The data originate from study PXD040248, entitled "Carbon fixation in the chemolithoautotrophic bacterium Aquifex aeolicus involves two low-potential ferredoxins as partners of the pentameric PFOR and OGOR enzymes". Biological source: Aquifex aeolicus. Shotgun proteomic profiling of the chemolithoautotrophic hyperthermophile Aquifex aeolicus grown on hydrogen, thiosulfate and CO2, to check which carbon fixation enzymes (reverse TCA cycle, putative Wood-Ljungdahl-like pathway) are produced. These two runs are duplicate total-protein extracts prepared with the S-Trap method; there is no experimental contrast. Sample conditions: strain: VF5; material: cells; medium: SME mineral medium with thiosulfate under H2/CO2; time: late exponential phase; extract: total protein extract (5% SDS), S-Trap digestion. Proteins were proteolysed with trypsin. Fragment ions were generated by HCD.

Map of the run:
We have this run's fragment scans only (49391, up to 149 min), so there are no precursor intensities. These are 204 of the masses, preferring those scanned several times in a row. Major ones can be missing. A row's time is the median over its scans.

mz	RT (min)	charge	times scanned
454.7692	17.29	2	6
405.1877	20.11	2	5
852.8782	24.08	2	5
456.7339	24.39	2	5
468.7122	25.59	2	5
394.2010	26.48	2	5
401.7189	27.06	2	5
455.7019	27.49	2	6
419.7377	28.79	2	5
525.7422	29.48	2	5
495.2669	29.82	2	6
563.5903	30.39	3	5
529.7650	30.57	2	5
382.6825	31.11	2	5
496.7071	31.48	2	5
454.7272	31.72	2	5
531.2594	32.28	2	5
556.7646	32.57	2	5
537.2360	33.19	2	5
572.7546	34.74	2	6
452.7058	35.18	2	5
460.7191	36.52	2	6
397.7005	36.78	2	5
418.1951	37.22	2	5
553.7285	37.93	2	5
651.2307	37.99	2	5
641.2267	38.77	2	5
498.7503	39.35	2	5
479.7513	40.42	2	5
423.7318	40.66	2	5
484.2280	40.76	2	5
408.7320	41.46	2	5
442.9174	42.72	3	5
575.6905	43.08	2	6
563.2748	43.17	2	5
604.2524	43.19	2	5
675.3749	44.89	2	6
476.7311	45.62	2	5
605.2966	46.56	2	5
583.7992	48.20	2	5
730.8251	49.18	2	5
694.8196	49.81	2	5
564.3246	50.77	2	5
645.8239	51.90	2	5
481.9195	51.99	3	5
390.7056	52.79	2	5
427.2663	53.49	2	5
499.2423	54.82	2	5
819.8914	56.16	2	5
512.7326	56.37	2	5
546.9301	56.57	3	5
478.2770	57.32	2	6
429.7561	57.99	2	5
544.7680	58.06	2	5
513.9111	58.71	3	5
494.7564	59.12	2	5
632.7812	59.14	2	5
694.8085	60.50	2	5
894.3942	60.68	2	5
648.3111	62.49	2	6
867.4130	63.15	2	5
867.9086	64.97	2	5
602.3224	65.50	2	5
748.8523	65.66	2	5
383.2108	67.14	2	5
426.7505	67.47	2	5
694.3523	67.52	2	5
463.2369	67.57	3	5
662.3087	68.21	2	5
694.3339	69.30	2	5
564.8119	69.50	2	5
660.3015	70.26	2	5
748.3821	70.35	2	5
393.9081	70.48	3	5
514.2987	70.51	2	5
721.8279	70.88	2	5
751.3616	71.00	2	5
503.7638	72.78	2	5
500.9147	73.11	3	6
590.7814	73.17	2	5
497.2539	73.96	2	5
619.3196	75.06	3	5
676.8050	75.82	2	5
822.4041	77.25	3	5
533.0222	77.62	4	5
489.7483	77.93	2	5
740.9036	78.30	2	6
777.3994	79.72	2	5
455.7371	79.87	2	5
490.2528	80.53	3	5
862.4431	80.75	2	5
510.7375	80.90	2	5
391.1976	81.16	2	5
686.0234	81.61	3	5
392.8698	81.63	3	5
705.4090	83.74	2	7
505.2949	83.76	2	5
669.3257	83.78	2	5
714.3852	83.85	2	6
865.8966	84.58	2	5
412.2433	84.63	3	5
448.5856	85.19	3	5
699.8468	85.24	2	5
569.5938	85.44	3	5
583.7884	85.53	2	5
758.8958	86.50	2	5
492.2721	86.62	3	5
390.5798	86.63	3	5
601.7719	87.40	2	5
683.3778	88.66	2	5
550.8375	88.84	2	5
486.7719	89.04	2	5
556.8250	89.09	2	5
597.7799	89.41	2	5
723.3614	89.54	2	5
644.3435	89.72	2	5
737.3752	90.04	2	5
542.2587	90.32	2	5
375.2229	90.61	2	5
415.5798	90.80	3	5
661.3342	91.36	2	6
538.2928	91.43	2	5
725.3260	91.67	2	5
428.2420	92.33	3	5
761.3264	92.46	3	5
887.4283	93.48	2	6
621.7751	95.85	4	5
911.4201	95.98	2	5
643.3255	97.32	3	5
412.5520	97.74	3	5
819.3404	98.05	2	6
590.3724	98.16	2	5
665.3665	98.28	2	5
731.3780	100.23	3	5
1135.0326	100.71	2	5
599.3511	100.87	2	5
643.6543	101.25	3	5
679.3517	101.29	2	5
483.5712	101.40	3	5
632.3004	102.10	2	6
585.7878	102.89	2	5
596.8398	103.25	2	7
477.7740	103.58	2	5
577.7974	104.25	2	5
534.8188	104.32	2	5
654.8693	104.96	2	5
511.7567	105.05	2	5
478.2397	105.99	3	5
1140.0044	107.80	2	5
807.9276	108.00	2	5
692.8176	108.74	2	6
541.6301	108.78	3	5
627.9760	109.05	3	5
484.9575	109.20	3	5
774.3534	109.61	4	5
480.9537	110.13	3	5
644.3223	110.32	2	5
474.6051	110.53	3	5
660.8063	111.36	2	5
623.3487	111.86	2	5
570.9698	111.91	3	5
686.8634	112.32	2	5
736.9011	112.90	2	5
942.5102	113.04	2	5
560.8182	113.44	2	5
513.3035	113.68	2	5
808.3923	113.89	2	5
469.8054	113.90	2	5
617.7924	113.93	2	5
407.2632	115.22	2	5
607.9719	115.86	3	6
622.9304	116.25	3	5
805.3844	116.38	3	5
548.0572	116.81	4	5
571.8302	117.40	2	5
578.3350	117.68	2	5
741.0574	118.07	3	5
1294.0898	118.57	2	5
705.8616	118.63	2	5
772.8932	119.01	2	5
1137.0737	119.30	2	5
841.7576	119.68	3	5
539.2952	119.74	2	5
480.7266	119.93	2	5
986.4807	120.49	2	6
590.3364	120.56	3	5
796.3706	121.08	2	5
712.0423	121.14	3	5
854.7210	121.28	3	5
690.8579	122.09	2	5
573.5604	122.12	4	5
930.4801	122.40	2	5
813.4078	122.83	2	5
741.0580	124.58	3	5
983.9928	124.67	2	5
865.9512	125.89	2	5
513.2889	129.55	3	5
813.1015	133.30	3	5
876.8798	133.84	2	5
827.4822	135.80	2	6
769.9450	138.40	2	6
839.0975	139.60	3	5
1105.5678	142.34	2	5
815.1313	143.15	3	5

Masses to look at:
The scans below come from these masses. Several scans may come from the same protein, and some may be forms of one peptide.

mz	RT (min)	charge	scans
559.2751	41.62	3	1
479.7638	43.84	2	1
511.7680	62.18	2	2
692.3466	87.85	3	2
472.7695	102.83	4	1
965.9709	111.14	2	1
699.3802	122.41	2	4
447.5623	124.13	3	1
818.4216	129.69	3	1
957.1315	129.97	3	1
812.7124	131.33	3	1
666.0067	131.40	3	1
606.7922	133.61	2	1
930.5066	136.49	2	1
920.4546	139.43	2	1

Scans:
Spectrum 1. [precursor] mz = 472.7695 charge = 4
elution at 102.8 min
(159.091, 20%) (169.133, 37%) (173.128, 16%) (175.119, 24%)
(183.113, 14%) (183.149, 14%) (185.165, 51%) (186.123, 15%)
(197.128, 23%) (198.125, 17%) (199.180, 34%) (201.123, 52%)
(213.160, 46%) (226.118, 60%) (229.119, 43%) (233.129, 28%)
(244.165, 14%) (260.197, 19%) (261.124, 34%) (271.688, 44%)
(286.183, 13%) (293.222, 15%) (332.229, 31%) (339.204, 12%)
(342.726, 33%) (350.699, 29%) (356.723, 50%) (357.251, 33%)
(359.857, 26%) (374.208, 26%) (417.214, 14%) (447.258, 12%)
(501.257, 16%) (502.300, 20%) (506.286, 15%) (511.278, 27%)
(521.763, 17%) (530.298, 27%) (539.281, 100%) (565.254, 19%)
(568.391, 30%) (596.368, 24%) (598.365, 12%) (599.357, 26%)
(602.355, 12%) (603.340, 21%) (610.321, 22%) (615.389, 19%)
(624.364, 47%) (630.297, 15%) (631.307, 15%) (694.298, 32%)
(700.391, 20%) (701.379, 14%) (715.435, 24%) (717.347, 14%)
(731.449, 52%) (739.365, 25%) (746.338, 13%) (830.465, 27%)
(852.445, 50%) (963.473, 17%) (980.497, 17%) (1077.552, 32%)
Rank 1: LKPYLPVPQIEYDGKK (very high, 99%)
Protein: Probable glycine dehydrogenase (decarboxylating) subunit 2 (gcvPB, O67740)
Assignments:
* 332.229 = y3
* 339.204 = int(PQI)
* 356.723 = b6++
* 359.857 = y9+++
* 374.208 = int(PYL)
* 447.258 = y4
* 502.300 = b4
* 539.281 = y9++
* 598.365 = b5-NH3
* 610.321 = y5
* 615.389 = b5
* 631.307 = int(PQIEY)
* 739.365 = y6
* 746.338 = int(PQIEYD)
* 852.445 = y7
* 963.473 = y8-NH3
* 980.497 = y8
* 1077.552 = y9

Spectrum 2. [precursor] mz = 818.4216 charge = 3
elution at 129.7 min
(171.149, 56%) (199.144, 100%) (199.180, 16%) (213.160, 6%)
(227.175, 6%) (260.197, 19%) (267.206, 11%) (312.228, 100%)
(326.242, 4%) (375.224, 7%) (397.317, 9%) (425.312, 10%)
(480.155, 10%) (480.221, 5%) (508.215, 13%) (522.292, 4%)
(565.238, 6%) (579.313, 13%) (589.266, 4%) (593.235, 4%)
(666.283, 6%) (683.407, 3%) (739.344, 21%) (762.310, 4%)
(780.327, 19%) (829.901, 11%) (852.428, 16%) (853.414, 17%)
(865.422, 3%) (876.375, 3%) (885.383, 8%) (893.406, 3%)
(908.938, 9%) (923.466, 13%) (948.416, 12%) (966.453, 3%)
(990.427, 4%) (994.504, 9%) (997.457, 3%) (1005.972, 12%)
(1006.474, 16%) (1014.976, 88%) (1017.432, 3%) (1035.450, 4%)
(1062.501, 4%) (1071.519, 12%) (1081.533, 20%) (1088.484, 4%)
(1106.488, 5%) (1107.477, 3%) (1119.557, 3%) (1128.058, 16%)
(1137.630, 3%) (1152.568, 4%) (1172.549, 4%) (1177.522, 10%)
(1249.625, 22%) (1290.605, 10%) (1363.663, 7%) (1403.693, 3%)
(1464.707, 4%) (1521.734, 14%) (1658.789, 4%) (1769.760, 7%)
Rank 1: VVLIPDSAHGTNPASAAIC[Carbamidomethyl]GFDIK (very high, 99%)
Protein: Probable glycine dehydrogenase (decarboxylating) subunit 2 (gcvPB, O67740)
Assignments:
* 171.149 = a2
* 199.144 = b2
* 199.180 = int(LI-CO)
* 213.160 = int(VL)
* 227.175 = int(LI)
* 260.197 = y2
* 312.228 = b3
* 326.242 = int(VLI)
* 375.224 = y3
* 397.317 = a4
* 425.312 = b4
* 480.155 = int(C[Carbamidomethyl]GFD)
* 508.215 = int(PDSAH)
* 522.292 = y4
* 565.238 = int(PDSAHG)
* 579.313 = y5
* 739.344 = y6
* 829.901 = y16++
* 852.428 = y7
* 865.422 = y17++
* 908.938 = y18++
* 923.466 = y8
* 966.453 = y19++
* 994.504 = y9
* 1005.972 = y20-H2O++
* 1006.474 = y20-H2O++ iso1
* 1014.976 = y20++
* 1071.519 = y21++
* 1081.533 = y10
* 1128.058 = y22++
* 1152.568 = y11
* 1249.625 = y12
* 1363.663 = y13
* 1464.707 = y14
* 1521.734 = y15
* 1658.789 = y16

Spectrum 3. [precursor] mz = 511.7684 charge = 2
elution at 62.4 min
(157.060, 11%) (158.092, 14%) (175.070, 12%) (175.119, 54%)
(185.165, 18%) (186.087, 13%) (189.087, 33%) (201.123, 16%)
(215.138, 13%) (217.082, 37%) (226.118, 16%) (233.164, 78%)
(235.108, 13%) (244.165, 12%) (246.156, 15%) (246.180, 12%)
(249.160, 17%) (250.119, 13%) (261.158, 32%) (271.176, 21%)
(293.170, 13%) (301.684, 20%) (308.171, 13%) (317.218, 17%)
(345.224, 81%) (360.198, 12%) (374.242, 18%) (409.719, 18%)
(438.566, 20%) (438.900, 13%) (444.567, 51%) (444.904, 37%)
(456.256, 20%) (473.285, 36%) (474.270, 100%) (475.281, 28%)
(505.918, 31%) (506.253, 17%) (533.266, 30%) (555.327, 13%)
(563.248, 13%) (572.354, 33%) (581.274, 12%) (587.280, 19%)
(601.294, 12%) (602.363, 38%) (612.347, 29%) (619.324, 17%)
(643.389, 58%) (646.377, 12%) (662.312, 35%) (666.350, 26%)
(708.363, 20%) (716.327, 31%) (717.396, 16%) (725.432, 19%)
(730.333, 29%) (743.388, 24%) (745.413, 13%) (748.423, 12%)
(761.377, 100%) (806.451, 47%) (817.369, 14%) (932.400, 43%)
Rank 1: SEYAVLNAR (very high, 99%)
Protein: Probable glycine dehydrogenase (decarboxylating) subunit 2 (gcvPB, O67740)
Assignments:
* 158.092 = y1-NH3
* 175.119 = y1
* 189.087 = a2
* 217.082 = b2
* 246.156 = y2
* 360.198 = y3
* 456.256 = y4-NH3
* 473.285 = y4
* 555.327 = y5-NH3
* 572.354 = y5
* 643.389 = y6
* 806.451 = y7

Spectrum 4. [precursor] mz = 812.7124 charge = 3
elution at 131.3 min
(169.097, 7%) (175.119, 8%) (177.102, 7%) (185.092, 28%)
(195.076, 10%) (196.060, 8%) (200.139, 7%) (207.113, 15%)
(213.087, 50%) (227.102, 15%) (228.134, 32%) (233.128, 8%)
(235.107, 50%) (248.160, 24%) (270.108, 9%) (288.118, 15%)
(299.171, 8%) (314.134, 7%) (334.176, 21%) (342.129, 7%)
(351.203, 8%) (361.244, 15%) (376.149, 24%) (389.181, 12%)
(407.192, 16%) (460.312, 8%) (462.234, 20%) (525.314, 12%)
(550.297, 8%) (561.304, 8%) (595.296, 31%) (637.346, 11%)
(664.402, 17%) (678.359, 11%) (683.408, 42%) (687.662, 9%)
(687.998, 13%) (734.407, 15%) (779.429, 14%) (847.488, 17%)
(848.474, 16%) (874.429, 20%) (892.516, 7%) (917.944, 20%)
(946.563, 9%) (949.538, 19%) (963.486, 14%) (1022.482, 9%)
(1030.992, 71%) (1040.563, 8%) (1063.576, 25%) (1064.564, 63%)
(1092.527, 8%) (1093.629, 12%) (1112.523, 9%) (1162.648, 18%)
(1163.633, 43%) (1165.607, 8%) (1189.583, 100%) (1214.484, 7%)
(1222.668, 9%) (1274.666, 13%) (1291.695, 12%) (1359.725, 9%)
Rank 1: DPYPESPC[Carbamidomethyl]MHEFVLSATNLTK (very high, 99%)
Protein: Probable glycine dehydrogenase (decarboxylating) subunit 2 (gcvPB, O67740)
Assignments:
* 185.092 = a2
* 195.076 = b2-H2O
* 213.087 = b2
* 248.160 = y2
* 314.134 = int(PES)
* 361.244 = y3
* 376.149 = b3
* 687.662 = y18+++
* 687.998 = y18+++ iso1
* 734.407 = y7
* 847.488 = y8
* 874.429 = y15++
* 917.944 = y16++
* 946.563 = y9
* 1022.482 = y18-NH3++
* 1030.992 = y18++
* 1093.629 = y10
* 1112.523 = y19++
* 1222.668 = y11
* 1359.725 = y12
Likely interfering peptide: ETGFPEDAVQFIDR (2+, m/z 812.38): y1 175.119, b3 288.118, y4 550.297, y5 678.359, y8 963.486, y9 1092.527, y10 1189.583

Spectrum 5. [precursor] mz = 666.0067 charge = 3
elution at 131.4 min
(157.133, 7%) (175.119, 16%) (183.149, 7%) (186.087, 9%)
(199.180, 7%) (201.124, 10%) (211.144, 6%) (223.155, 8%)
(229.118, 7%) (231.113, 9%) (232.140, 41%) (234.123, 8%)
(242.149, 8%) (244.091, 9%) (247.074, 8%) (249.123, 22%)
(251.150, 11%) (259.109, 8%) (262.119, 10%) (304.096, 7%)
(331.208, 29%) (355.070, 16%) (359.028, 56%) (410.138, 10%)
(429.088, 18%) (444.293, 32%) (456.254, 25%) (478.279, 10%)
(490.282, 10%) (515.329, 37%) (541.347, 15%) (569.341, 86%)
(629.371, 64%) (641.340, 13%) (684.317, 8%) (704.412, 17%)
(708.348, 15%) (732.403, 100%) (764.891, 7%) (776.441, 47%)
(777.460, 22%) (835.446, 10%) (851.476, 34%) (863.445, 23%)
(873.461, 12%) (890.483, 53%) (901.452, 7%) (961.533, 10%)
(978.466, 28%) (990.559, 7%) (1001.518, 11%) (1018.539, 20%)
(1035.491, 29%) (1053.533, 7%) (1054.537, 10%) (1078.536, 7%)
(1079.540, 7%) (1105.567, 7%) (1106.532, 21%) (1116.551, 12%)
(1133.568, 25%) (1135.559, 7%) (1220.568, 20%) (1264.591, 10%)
Rank 1: RDALLYMDGANFNALVGR (very high, 99%)
Protein: Probable glycine dehydrogenase (decarboxylating) subunit 2 (gcvPB, O67740)
Assignments:
* 175.119 = y1
* 186.087 = int(AN)
* 232.140 = y2
* 234.123 = int(NF-CO)
* 244.091 = int(DGA)
* 247.074 = int(MD)
* 262.119 = int(NF)
* 304.096 = int(MDG)
* 331.208 = y3
* 410.138 = int(YMD)
* 444.293 = y4
* 456.254 = b4
* 515.329 = y5
* 541.347 = a5
* 569.341 = b5
* 629.371 = y6
* 684.317 = b12++
* 704.412 = a6
* 732.403 = b6
* 776.441 = y7
* 835.446 = a7
* 863.445 = b7
* 873.461 = y8-NH3
* 890.483 = y8
* 978.466 = b8
* 1001.518 = y10-NH3
* 1018.539 = y10
* 1035.491 = b9
* 1078.536 = a10
* 1079.540 = a10 iso1
* 1106.532 = b10
* 1116.551 = y11-NH3
* 1133.568 = y11
* 1220.568 = b11

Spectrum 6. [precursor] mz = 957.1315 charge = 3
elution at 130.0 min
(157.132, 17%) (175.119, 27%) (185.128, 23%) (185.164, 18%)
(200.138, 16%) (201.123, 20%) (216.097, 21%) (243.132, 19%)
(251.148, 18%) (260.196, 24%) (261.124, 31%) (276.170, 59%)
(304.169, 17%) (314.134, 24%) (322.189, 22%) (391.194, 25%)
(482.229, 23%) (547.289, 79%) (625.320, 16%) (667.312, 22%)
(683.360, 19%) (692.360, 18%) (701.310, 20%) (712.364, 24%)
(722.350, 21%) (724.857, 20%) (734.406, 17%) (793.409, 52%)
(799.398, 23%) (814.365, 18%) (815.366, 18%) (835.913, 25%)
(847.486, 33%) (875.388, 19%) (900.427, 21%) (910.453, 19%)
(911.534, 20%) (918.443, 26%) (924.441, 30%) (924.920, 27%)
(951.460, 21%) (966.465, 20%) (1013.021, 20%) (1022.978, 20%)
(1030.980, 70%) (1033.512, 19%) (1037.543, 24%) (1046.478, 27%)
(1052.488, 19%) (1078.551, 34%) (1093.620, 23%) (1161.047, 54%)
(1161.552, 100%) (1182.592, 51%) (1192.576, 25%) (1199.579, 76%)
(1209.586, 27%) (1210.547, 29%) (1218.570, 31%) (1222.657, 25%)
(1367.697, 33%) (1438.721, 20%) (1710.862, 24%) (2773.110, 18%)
Rank 1: GVFKDPYPESPC[Carbamidomethyl]MHEFVLSATNLTK with an M+2 precursor (high, 90%)
Protein: Probable glycine dehydrogenase (decarboxylating) subunit 2 (gcvPB, O67740)
Assignments:
* 276.170 = a3
* 304.169 = b3
* 314.134 = int(PES)
* 547.289 = b5
* 734.406 = y7
* 814.365 = b14-H2O++
* 847.486 = y8
* 1030.980 = y18++
* 1033.512 = b9
* 1093.620 = y10
* 1161.047 = y20++
* 1161.552 = y20++ iso1
* 1199.579 = b11-H2O
* 1218.570 = y21++
* 1222.657 = y11

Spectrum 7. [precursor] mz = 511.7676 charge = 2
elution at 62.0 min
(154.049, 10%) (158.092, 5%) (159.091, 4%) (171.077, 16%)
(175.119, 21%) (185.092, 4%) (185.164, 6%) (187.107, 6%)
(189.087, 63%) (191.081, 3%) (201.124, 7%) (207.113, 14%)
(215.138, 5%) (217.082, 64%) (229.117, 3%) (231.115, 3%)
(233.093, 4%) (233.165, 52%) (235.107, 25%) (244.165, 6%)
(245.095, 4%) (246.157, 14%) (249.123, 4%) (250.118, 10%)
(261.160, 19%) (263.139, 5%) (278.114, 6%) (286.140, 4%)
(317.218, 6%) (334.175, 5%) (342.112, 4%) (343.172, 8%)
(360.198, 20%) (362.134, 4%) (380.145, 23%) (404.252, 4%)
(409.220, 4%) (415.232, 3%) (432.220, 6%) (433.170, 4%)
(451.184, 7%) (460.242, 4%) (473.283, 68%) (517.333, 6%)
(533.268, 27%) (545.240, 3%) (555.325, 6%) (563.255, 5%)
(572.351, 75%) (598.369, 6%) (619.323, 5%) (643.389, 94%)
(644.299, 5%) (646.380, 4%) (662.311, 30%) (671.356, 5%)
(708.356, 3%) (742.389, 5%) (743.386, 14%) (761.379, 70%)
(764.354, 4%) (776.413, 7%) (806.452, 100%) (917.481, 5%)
Same precursor as scan 3 and at about the same time. The peaks in common include scan 3's b2, y1, y2, y3, y4, y5, y6 and y7.
Rank 1: SEYAVLNAR (very high, 99%)
Protein: Probable glycine dehydrogenase (decarboxylating) subunit 2 (gcvPB, O67740)
Assignments:
* 158.092 = y1-NH3
* 175.119 = y1
* 189.087 = a2
* 207.113 = int(YA-CO)
* 217.082 = b2
* 235.107 = int(YA)
* 246.157 = y2
* 334.175 = int(YAV)
* 343.172 = y3-NH3
* 360.198 = y3
* 362.134 = b3-H2O
* 380.145 = b3
* 433.170 = b4-H2O
* 451.184 = b4
* 473.283 = y4
* 555.325 = y5-NH3
* 572.351 = y5
* 643.389 = y6
* 806.452 = y7
* 917.481 = y8-H2O

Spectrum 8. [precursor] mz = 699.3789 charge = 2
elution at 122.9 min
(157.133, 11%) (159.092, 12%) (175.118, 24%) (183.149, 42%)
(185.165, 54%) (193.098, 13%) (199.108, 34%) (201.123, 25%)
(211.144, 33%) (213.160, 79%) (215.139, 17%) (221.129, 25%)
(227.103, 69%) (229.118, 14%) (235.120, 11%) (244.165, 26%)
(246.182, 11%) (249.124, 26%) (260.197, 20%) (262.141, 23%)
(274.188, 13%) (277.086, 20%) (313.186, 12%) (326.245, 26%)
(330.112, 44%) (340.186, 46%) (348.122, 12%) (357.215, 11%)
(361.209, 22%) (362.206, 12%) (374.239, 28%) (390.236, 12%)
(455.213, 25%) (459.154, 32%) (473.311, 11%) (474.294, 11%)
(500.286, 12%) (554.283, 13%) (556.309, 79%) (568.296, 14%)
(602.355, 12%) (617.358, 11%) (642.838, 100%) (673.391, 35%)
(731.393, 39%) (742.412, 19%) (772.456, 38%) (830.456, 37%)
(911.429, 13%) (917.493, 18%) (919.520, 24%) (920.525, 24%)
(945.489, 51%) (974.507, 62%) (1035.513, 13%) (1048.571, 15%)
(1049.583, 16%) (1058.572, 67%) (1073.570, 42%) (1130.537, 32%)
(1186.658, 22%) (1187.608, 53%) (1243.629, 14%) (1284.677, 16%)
Rank 1: LPELDVEEVNIK (very high, 99%)
Protein: Probable glycine dehydrogenase (decarboxylating) subunit 2 (gcvPB, O67740)
Assignments:
* 183.149 = a2
* 211.144 = b2
* 260.197 = y2
* 340.186 = b3
* 357.215 = y3-NH3
* 374.239 = y3
* 455.213 = int(PELD)
* 473.311 = y4
* 554.283 = int(PELDV)
* 568.296 = b5
* 602.355 = y5
* 642.838 = y11++
* 731.393 = y6
* 830.456 = y7
* 945.489 = y8
* 1058.572 = y9
* 1187.608 = y10
* 1284.677 = y11
Likely interfering peptide: EAM[Oxidation]EFVAQIVDK (2+, m/z 698.34): y2 262.141, b3 348.122, y3 361.209, y4 474.294, y6 673.391, y7 772.456, y8 919.520, y9 1048.571

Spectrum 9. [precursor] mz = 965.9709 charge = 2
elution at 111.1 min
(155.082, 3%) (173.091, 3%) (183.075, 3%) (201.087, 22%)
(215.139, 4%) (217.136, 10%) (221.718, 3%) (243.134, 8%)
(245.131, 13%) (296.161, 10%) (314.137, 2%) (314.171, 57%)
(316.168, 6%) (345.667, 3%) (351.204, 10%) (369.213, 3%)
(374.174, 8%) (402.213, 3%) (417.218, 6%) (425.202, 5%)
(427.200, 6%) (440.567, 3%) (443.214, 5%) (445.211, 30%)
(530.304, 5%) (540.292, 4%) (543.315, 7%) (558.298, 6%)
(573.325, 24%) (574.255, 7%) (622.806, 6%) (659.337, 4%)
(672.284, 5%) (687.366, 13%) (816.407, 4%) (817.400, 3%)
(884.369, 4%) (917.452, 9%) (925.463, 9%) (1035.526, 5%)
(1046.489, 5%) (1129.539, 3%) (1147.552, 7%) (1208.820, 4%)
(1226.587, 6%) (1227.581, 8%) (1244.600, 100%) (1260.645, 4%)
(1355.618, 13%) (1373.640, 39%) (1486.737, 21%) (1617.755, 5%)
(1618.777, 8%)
Rank 1: EALMIEPTETENPDTLK (very high, 99%)
Protein: Probable glycine dehydrogenase (decarboxylating) subunit 2 (gcvPB, O67740)
Assignments:
* 173.091 = a2
* 183.075 = b2-H2O
* 201.087 = b2
* 215.139 = int(TL)
* 217.136 = int(LM-CO)
* 243.134 = int(IE)
* 245.131 = int(LM)
* 296.161 = b3-H2O
* 314.171 = b3
* 316.168 = int(ALM)
* 374.174 = int(MIE)
* 417.218 = a4
* 427.200 = b4-H2O
* 445.211 = b4
* 530.304 = a5
* 540.292 = b5-H2O
* 558.298 = b5
* 573.325 = y5
* 622.806 = y11++
* 672.284 = int(PTETEN)
* 687.366 = y6
* 816.407 = y7
* 917.452 = y8
* 1046.489 = y9
* 1129.539 = y10-H2O
* 1147.552 = y10
* 1226.587 = y11-H2O
* 1227.581 = y11-NH3
* 1244.600 = y11
* 1355.618 = y12-H2O
* 1373.640 = y12
* 1486.737 = y13
* 1617.755 = y14

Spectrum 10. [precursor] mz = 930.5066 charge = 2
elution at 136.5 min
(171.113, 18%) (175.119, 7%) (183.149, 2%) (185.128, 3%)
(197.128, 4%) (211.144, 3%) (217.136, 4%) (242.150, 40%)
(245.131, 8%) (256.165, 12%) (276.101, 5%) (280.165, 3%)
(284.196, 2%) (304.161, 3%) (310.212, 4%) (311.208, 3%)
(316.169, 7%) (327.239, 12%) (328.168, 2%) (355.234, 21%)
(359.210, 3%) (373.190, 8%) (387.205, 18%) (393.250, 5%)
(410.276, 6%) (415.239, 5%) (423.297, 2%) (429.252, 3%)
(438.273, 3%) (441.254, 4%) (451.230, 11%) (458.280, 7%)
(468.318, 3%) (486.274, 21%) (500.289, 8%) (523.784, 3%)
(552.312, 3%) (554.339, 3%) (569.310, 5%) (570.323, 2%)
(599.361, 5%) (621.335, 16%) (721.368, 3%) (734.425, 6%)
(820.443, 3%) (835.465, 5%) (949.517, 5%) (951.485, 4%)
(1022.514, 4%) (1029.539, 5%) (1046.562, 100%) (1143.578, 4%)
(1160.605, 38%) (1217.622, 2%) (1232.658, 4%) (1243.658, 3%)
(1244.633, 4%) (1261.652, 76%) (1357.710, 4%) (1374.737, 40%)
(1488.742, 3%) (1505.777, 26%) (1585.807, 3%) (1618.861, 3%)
Rank 1: VAALMITNPNTLGIFER (very high, 99%)
Protein: Probable glycine dehydrogenase (decarboxylating) subunit 2 (gcvPB, O67740)
Assignments:
* 171.113 = b2
* 175.119 = y1
* 185.128 = int(AL)
* 217.136 = int(LM-CO)
* 242.150 = b3
* 245.131 = int(LM)
* 256.165 = int(AAL)
* 284.196 = int(LGI)
* 304.161 = y2
* 316.169 = int(ALM)
* 327.239 = a4
* 355.234 = b4
* 387.205 = int(AALM)
* 429.252 = int(ALMI)
* 451.230 = y3
* 458.280 = a5
* 486.274 = b5
* 523.784 = y9++
* 599.361 = b6
* 621.335 = y5
* 734.425 = y6
* 835.465 = y7
* 949.517 = y8
* 1029.539 = y9-NH3
* 1046.562 = y9
* 1143.578 = y10-NH3
* 1160.605 = y10
* 1244.633 = y11-NH3
* 1261.652 = y11
* 1357.710 = y12-NH3
* 1374.737 = y12
* 1488.742 = y13-NH3
* 1505.777 = y13
* 1618.861 = y14
Likely interfering peptide: VAPEGEVYQAGTLAGNPLAMVSGSETLK (3+, m/z 930.47): y7 721.368, y8 820.443, y9 951.485, y10 1022.514, y12 1232.658

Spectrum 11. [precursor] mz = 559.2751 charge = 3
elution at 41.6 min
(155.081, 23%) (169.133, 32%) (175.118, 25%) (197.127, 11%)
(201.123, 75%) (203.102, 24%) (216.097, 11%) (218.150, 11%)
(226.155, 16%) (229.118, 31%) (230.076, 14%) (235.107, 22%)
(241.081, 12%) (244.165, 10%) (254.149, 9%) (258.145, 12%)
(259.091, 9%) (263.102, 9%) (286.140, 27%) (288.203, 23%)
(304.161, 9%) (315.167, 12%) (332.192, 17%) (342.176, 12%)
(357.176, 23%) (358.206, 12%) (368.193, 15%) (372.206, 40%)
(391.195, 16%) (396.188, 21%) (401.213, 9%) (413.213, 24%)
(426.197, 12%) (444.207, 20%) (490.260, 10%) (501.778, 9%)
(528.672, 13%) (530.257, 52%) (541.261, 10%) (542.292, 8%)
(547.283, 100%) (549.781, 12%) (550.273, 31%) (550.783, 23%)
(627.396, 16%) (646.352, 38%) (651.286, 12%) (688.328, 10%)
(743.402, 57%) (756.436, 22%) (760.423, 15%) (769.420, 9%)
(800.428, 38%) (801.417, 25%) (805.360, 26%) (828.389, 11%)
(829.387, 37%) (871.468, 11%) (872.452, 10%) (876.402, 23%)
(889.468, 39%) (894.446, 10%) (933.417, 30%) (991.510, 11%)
Rank 1: STPHGGGGPGAGPVGVSER (very high, 99%)
Protein: Probable glycine dehydrogenase (decarboxylating) subunit 2 (gcvPB, O67740)
Assignments:
* 175.118 = y1
* 254.149 = int(GPV)
* 258.145 = a3
* 286.140 = b3
* 304.161 = y2
* 315.167 = y6-NH3++
* 372.206 = y7++
* 391.195 = y3
* 490.260 = y4
* 530.257 = y5-NH3
* 547.283 = y5
* 646.352 = y6
* 651.286 = b8
* 743.402 = y7
* 800.428 = y8
* 805.360 = b10
* 871.468 = y9
* 876.402 = b11
* 933.417 = b12

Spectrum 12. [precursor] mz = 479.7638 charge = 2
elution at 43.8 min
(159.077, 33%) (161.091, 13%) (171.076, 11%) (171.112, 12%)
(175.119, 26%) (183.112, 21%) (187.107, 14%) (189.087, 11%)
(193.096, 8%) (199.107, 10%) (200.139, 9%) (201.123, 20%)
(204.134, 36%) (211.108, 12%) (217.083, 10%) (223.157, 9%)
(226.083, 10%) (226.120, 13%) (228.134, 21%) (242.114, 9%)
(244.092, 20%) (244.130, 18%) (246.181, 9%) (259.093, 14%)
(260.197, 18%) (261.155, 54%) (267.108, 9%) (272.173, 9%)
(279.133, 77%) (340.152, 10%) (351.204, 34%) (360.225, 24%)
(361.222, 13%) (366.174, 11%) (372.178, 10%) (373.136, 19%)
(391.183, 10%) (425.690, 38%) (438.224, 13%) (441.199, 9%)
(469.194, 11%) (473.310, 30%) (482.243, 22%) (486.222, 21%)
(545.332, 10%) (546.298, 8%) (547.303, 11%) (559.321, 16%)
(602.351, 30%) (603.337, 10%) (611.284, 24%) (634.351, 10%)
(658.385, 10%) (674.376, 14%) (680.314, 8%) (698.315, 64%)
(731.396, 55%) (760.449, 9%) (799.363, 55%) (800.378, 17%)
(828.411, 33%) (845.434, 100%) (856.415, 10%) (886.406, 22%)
Rank 1: INEELVNK (very high, 99%)
Protein: Probable glycine dehydrogenase (decarboxylating) subunit 2 (gcvPB, O67740)
Assignments:
* 200.139 = a2
* 211.108 = b2-NH3
* 228.134 = b2
* 244.130 = y2-NH3
* 261.155 = y2
* 340.152 = b3-NH3
* 360.225 = y3
* 372.178 = int(EEL)
* 373.136 = int(NEE)
* 469.194 = b4-NH3
* 473.310 = y4
* 486.222 = b4
* 602.351 = y5
* 731.396 = y6
* 828.411 = y7-NH3
* 845.434 = y7

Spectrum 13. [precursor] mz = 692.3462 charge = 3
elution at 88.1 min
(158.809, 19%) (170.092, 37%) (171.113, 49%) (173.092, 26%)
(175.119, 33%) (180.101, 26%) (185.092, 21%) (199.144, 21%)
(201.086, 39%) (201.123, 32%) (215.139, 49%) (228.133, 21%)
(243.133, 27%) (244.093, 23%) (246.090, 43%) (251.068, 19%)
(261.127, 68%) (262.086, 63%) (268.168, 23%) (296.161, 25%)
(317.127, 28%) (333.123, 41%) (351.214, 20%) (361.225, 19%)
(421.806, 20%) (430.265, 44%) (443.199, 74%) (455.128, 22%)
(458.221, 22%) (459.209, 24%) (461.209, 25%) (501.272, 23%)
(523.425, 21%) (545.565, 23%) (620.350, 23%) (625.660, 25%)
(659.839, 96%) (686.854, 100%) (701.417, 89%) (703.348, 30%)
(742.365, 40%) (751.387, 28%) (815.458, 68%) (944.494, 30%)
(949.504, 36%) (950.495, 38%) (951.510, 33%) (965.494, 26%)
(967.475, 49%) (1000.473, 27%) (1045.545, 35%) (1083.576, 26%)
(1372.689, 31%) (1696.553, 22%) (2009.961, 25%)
Rank 1: EALM[Oxidation]IEPTETENPDTLKK (high, 90%)
Protein: Probable glycine dehydrogenase (decarboxylating) subunit 2 (gcvPB, O67740)
Assignments:
* 173.092 = a2
* 201.086 = b2
* 296.161 = b3-H2O
* 351.214 = y6++
* 443.199 = b4-H2O
* 461.209 = b4
* 686.854 = y12++
* 701.417 = y6
* 742.365 = y13-H2O++
* 751.387 = y13++
* 815.458 = y7
* 944.494 = y8
* 1045.545 = y9
* 1372.689 = y12

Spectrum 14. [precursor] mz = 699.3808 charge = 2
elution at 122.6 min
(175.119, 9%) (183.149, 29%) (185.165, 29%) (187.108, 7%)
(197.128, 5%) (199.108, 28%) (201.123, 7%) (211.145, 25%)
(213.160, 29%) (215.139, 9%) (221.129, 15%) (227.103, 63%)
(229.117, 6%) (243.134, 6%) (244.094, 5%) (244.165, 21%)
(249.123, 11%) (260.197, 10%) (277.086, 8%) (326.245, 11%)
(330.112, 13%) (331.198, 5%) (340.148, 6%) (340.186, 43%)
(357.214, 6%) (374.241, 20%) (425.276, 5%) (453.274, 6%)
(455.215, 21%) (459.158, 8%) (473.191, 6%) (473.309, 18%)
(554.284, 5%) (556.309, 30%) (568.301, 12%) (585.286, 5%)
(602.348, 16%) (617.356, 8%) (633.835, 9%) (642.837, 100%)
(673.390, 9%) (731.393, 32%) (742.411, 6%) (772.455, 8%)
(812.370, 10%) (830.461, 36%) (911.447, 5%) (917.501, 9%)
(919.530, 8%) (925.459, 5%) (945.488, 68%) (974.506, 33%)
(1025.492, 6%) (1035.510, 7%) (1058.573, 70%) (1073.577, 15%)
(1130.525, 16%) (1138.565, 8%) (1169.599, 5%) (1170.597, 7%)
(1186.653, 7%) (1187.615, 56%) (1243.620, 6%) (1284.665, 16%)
Same precursor as scan 8 and at about the same time. Shared peaks include that scan's y5, y6, y7, y8, y9, y10, y11 and y11++.
Rank 1: LPELDVEEVNIK (very high, 99%)
Protein: Probable glycine dehydrogenase (decarboxylating) subunit 2 (gcvPB, O67740)
Assignments:
* 183.149 = a2
* 199.108 = int(PE-CO)
* 201.123 = int(LD-CO)
* 211.145 = b2
* 215.139 = int(EL-CO)
* 227.103 = int(PE)
* 229.117 = int(LD)
* 243.134 = int(EL)
* 260.197 = y2
* 340.186 = b3
* 357.214 = y3-NH3
* 374.241 = y3
* 425.276 = a4
* 453.274 = b4
* 455.215 = int(PELD)
* 473.191 = int(DVEE)
* 473.309 = y4
* 554.284 = int(PELDV)
* 568.301 = b5
* 602.348 = y5
* 633.835 = y11-H2O++
* 642.837 = y11++
* 731.393 = y6
* 830.461 = y7
* 925.459 = b8
* 945.488 = y8
* 1058.573 = y9
* 1138.565 = b10
* 1169.599 = y10-H2O
* 1170.597 = y10-NH3
* 1187.615 = y10
* 1284.665 = y11

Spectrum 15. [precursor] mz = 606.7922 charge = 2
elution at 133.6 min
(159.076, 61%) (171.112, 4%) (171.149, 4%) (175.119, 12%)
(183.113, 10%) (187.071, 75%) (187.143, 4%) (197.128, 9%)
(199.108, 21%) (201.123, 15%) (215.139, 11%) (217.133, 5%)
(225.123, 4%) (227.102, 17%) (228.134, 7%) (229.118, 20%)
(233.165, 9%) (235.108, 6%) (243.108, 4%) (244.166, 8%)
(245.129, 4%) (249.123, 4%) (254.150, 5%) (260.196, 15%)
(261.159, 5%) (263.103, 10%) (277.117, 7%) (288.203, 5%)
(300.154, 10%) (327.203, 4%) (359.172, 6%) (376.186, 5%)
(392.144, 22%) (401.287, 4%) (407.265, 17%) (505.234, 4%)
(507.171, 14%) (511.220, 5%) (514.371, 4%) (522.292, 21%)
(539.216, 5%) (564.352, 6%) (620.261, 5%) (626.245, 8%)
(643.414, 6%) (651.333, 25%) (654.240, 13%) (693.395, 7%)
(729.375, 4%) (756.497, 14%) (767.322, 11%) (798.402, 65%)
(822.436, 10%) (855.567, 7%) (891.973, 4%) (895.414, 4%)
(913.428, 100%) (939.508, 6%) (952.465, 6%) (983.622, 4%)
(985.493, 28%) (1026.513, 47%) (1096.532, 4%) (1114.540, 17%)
Rank 1: GELDFEDFIK (very high, 99%)
Protein: Probable glycine dehydrogenase (decarboxylating) subunit 2 (gcvPB, O67740)
Assignments:
* 159.076 = a2
* 187.071 = b2
* 201.123 = int(LD-CO)
* 229.118 = int(LD)
* 233.165 = int(FI-CO)
* 235.108 = int(DF-CO)
* 249.123 = int(FE-CO)
* 260.196 = y2
* 261.159 = int(FI)
* 263.103 = int(DF)
* 277.117 = int(FE)
* 300.154 = b3
* 376.186 = int(LDF)
* 392.144 = int(DFE)
* 407.265 = y3
* 507.171 = int(DFED)
* 522.292 = y4
* 539.216 = int(FEDF)
* 651.333 = y5
* 798.402 = y6
* 895.414 = y7-H2O
* 913.428 = y7
* 1026.513 = y8

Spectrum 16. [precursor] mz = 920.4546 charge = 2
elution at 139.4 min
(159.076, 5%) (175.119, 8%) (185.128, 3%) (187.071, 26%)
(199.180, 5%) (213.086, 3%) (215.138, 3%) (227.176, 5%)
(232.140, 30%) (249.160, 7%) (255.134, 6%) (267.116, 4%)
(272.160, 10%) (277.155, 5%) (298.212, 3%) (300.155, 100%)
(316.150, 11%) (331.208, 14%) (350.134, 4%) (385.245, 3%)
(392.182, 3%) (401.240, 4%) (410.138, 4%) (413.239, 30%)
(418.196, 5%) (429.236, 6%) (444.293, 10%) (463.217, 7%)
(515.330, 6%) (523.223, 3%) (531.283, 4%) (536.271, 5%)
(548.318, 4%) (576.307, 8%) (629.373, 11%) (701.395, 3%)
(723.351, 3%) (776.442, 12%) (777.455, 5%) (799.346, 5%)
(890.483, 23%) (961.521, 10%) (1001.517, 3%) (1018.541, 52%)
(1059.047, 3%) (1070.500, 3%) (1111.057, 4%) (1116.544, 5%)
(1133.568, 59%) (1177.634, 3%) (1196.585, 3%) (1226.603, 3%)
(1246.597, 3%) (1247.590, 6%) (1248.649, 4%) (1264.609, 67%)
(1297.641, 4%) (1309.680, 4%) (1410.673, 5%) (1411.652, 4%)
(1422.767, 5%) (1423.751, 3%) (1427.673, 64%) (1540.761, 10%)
Against scan 5, this peptide measures about 156.10 Da lighter. Shared peaks include that scan's y3, y4, y5, y6, y7, y8, y10 and y11. Moved by the same mass: that scan's b4 to 300.155 (b3 here), b5 to 413.239 (b4 here), b6 to 576.307 (b5 here).
Rank 1: DALLYMDGANFNALVGR (very high, 99%)
Protein: Probable glycine dehydrogenase (decarboxylating) subunit 2 (gcvPB, O67740)
Assignments:
* 159.076 = a2
* 175.119 = y1
* 185.128 = int(AL)
* 187.071 = b2
* 199.180 = int(LL-CO)
* 227.176 = int(LL)
* 232.140 = y2
* 249.160 = int(LY-CO)
* 272.160 = a3
* 277.155 = int(LY)
* 298.212 = int(ALL)
* 300.155 = b3
* 331.208 = y3
* 385.245 = a4
* 410.138 = int(YMD)
* 413.239 = b4
* 444.293 = y4
* 515.330 = y5
* 523.223 = int(LYMD)
* 576.307 = b5
* 629.373 = y6
* 776.442 = y7
* 890.483 = y8
* 961.521 = y9
* 1001.517 = y10-NH3
* 1018.541 = y10
* 1116.544 = y11-NH3
* 1133.568 = y11
* 1246.597 = y12-H2O
* 1247.590 = y12-NH3
* 1264.609 = y12
* 1427.673 = y13
* 1540.761 = y14

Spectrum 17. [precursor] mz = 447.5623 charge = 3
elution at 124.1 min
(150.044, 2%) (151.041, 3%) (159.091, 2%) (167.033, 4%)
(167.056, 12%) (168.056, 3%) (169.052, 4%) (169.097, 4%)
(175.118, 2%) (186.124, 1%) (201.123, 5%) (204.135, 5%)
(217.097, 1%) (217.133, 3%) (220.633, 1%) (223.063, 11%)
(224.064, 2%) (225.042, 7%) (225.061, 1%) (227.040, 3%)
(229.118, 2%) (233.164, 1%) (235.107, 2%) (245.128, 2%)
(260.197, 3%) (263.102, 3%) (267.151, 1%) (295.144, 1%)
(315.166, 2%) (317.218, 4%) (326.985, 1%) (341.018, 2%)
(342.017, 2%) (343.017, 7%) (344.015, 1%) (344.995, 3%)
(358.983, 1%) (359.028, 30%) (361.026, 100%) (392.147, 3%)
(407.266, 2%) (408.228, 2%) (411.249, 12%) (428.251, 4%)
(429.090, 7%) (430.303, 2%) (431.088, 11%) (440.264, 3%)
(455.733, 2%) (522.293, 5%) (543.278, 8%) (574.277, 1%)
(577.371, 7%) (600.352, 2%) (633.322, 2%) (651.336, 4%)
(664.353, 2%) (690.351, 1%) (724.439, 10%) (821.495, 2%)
Against scan 15, the neutral mass is about 128.10 Da heavier. The peaks in common include that scan's y2, y3, y4 and y5. Moved by the same mass: that scan's b2 to 315.166 (b3 here), b3 to 428.251 (b4 here).
Rank 1: KGELDFEDFIK (high, 90%)
Protein: Probable glycine dehydrogenase (decarboxylating) subunit 2 (gcvPB, O67740)
Assignments:
* 169.097 = b2-NH3
* 186.124 = b2
* 204.135 = y3++
* 260.197 = y2
* 315.166 = b3
* 407.266 = y3
* 428.251 = b4
* 522.293 = y4
* 543.278 = b5
* 633.322 = y5-H2O
* 651.336 = y5
* 690.351 = b6

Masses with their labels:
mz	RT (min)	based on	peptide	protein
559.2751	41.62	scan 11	STPHGGGGPGAGPVGVSER	gcvPB
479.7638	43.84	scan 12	INEELVNK	gcvPB
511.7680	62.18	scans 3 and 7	SEYAVLNAR	gcvPB
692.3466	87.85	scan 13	EALM[Oxidation]IEPTETENPDTLKK	gcvPB
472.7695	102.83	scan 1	LKPYLPVPQIEYDGKK	gcvPB
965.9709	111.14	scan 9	EALMIEPTETENPDTLK	gcvPB
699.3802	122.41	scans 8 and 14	LPELDVEEVNIK	gcvPB
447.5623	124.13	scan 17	KGELDFEDFIK	gcvPB
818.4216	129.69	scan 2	VVLIPDSAHGTNPASAAIC[Carbamidomethyl]GFDIK	gcvPB
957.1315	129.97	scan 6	GVFKDPYPESPC[Carbamidomethyl]MHEFVLSATNLTK with an M+2 precursor	gcvPB
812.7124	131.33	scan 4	DPYPESPC[Carbamidomethyl]MHEFVLSATNLTK	gcvPB
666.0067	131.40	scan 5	RDALLYMDGANFNALVGR	gcvPB
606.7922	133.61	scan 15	GELDFEDFIK	gcvPB
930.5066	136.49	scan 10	VAALMITNPNTLGIFER	gcvPB
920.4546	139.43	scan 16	DALLYMDGANFNALVGR	gcvPB

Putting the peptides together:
- Scans 1, 2, 3, 4, 5, 6, 7, 8, 9, 10, 11, 12, 13, 14, 15, 16 and 17: 15 peptides of Probable glycine dehydrogenase (decarboxylating) subunit 2 (gcvPB, O67740). These scans cover residues 17-28, 82-89, 159-182, 189-199, 205-221, 233-250, 270-304, 346-354, 362-386 and 416-433 of its 482 residues.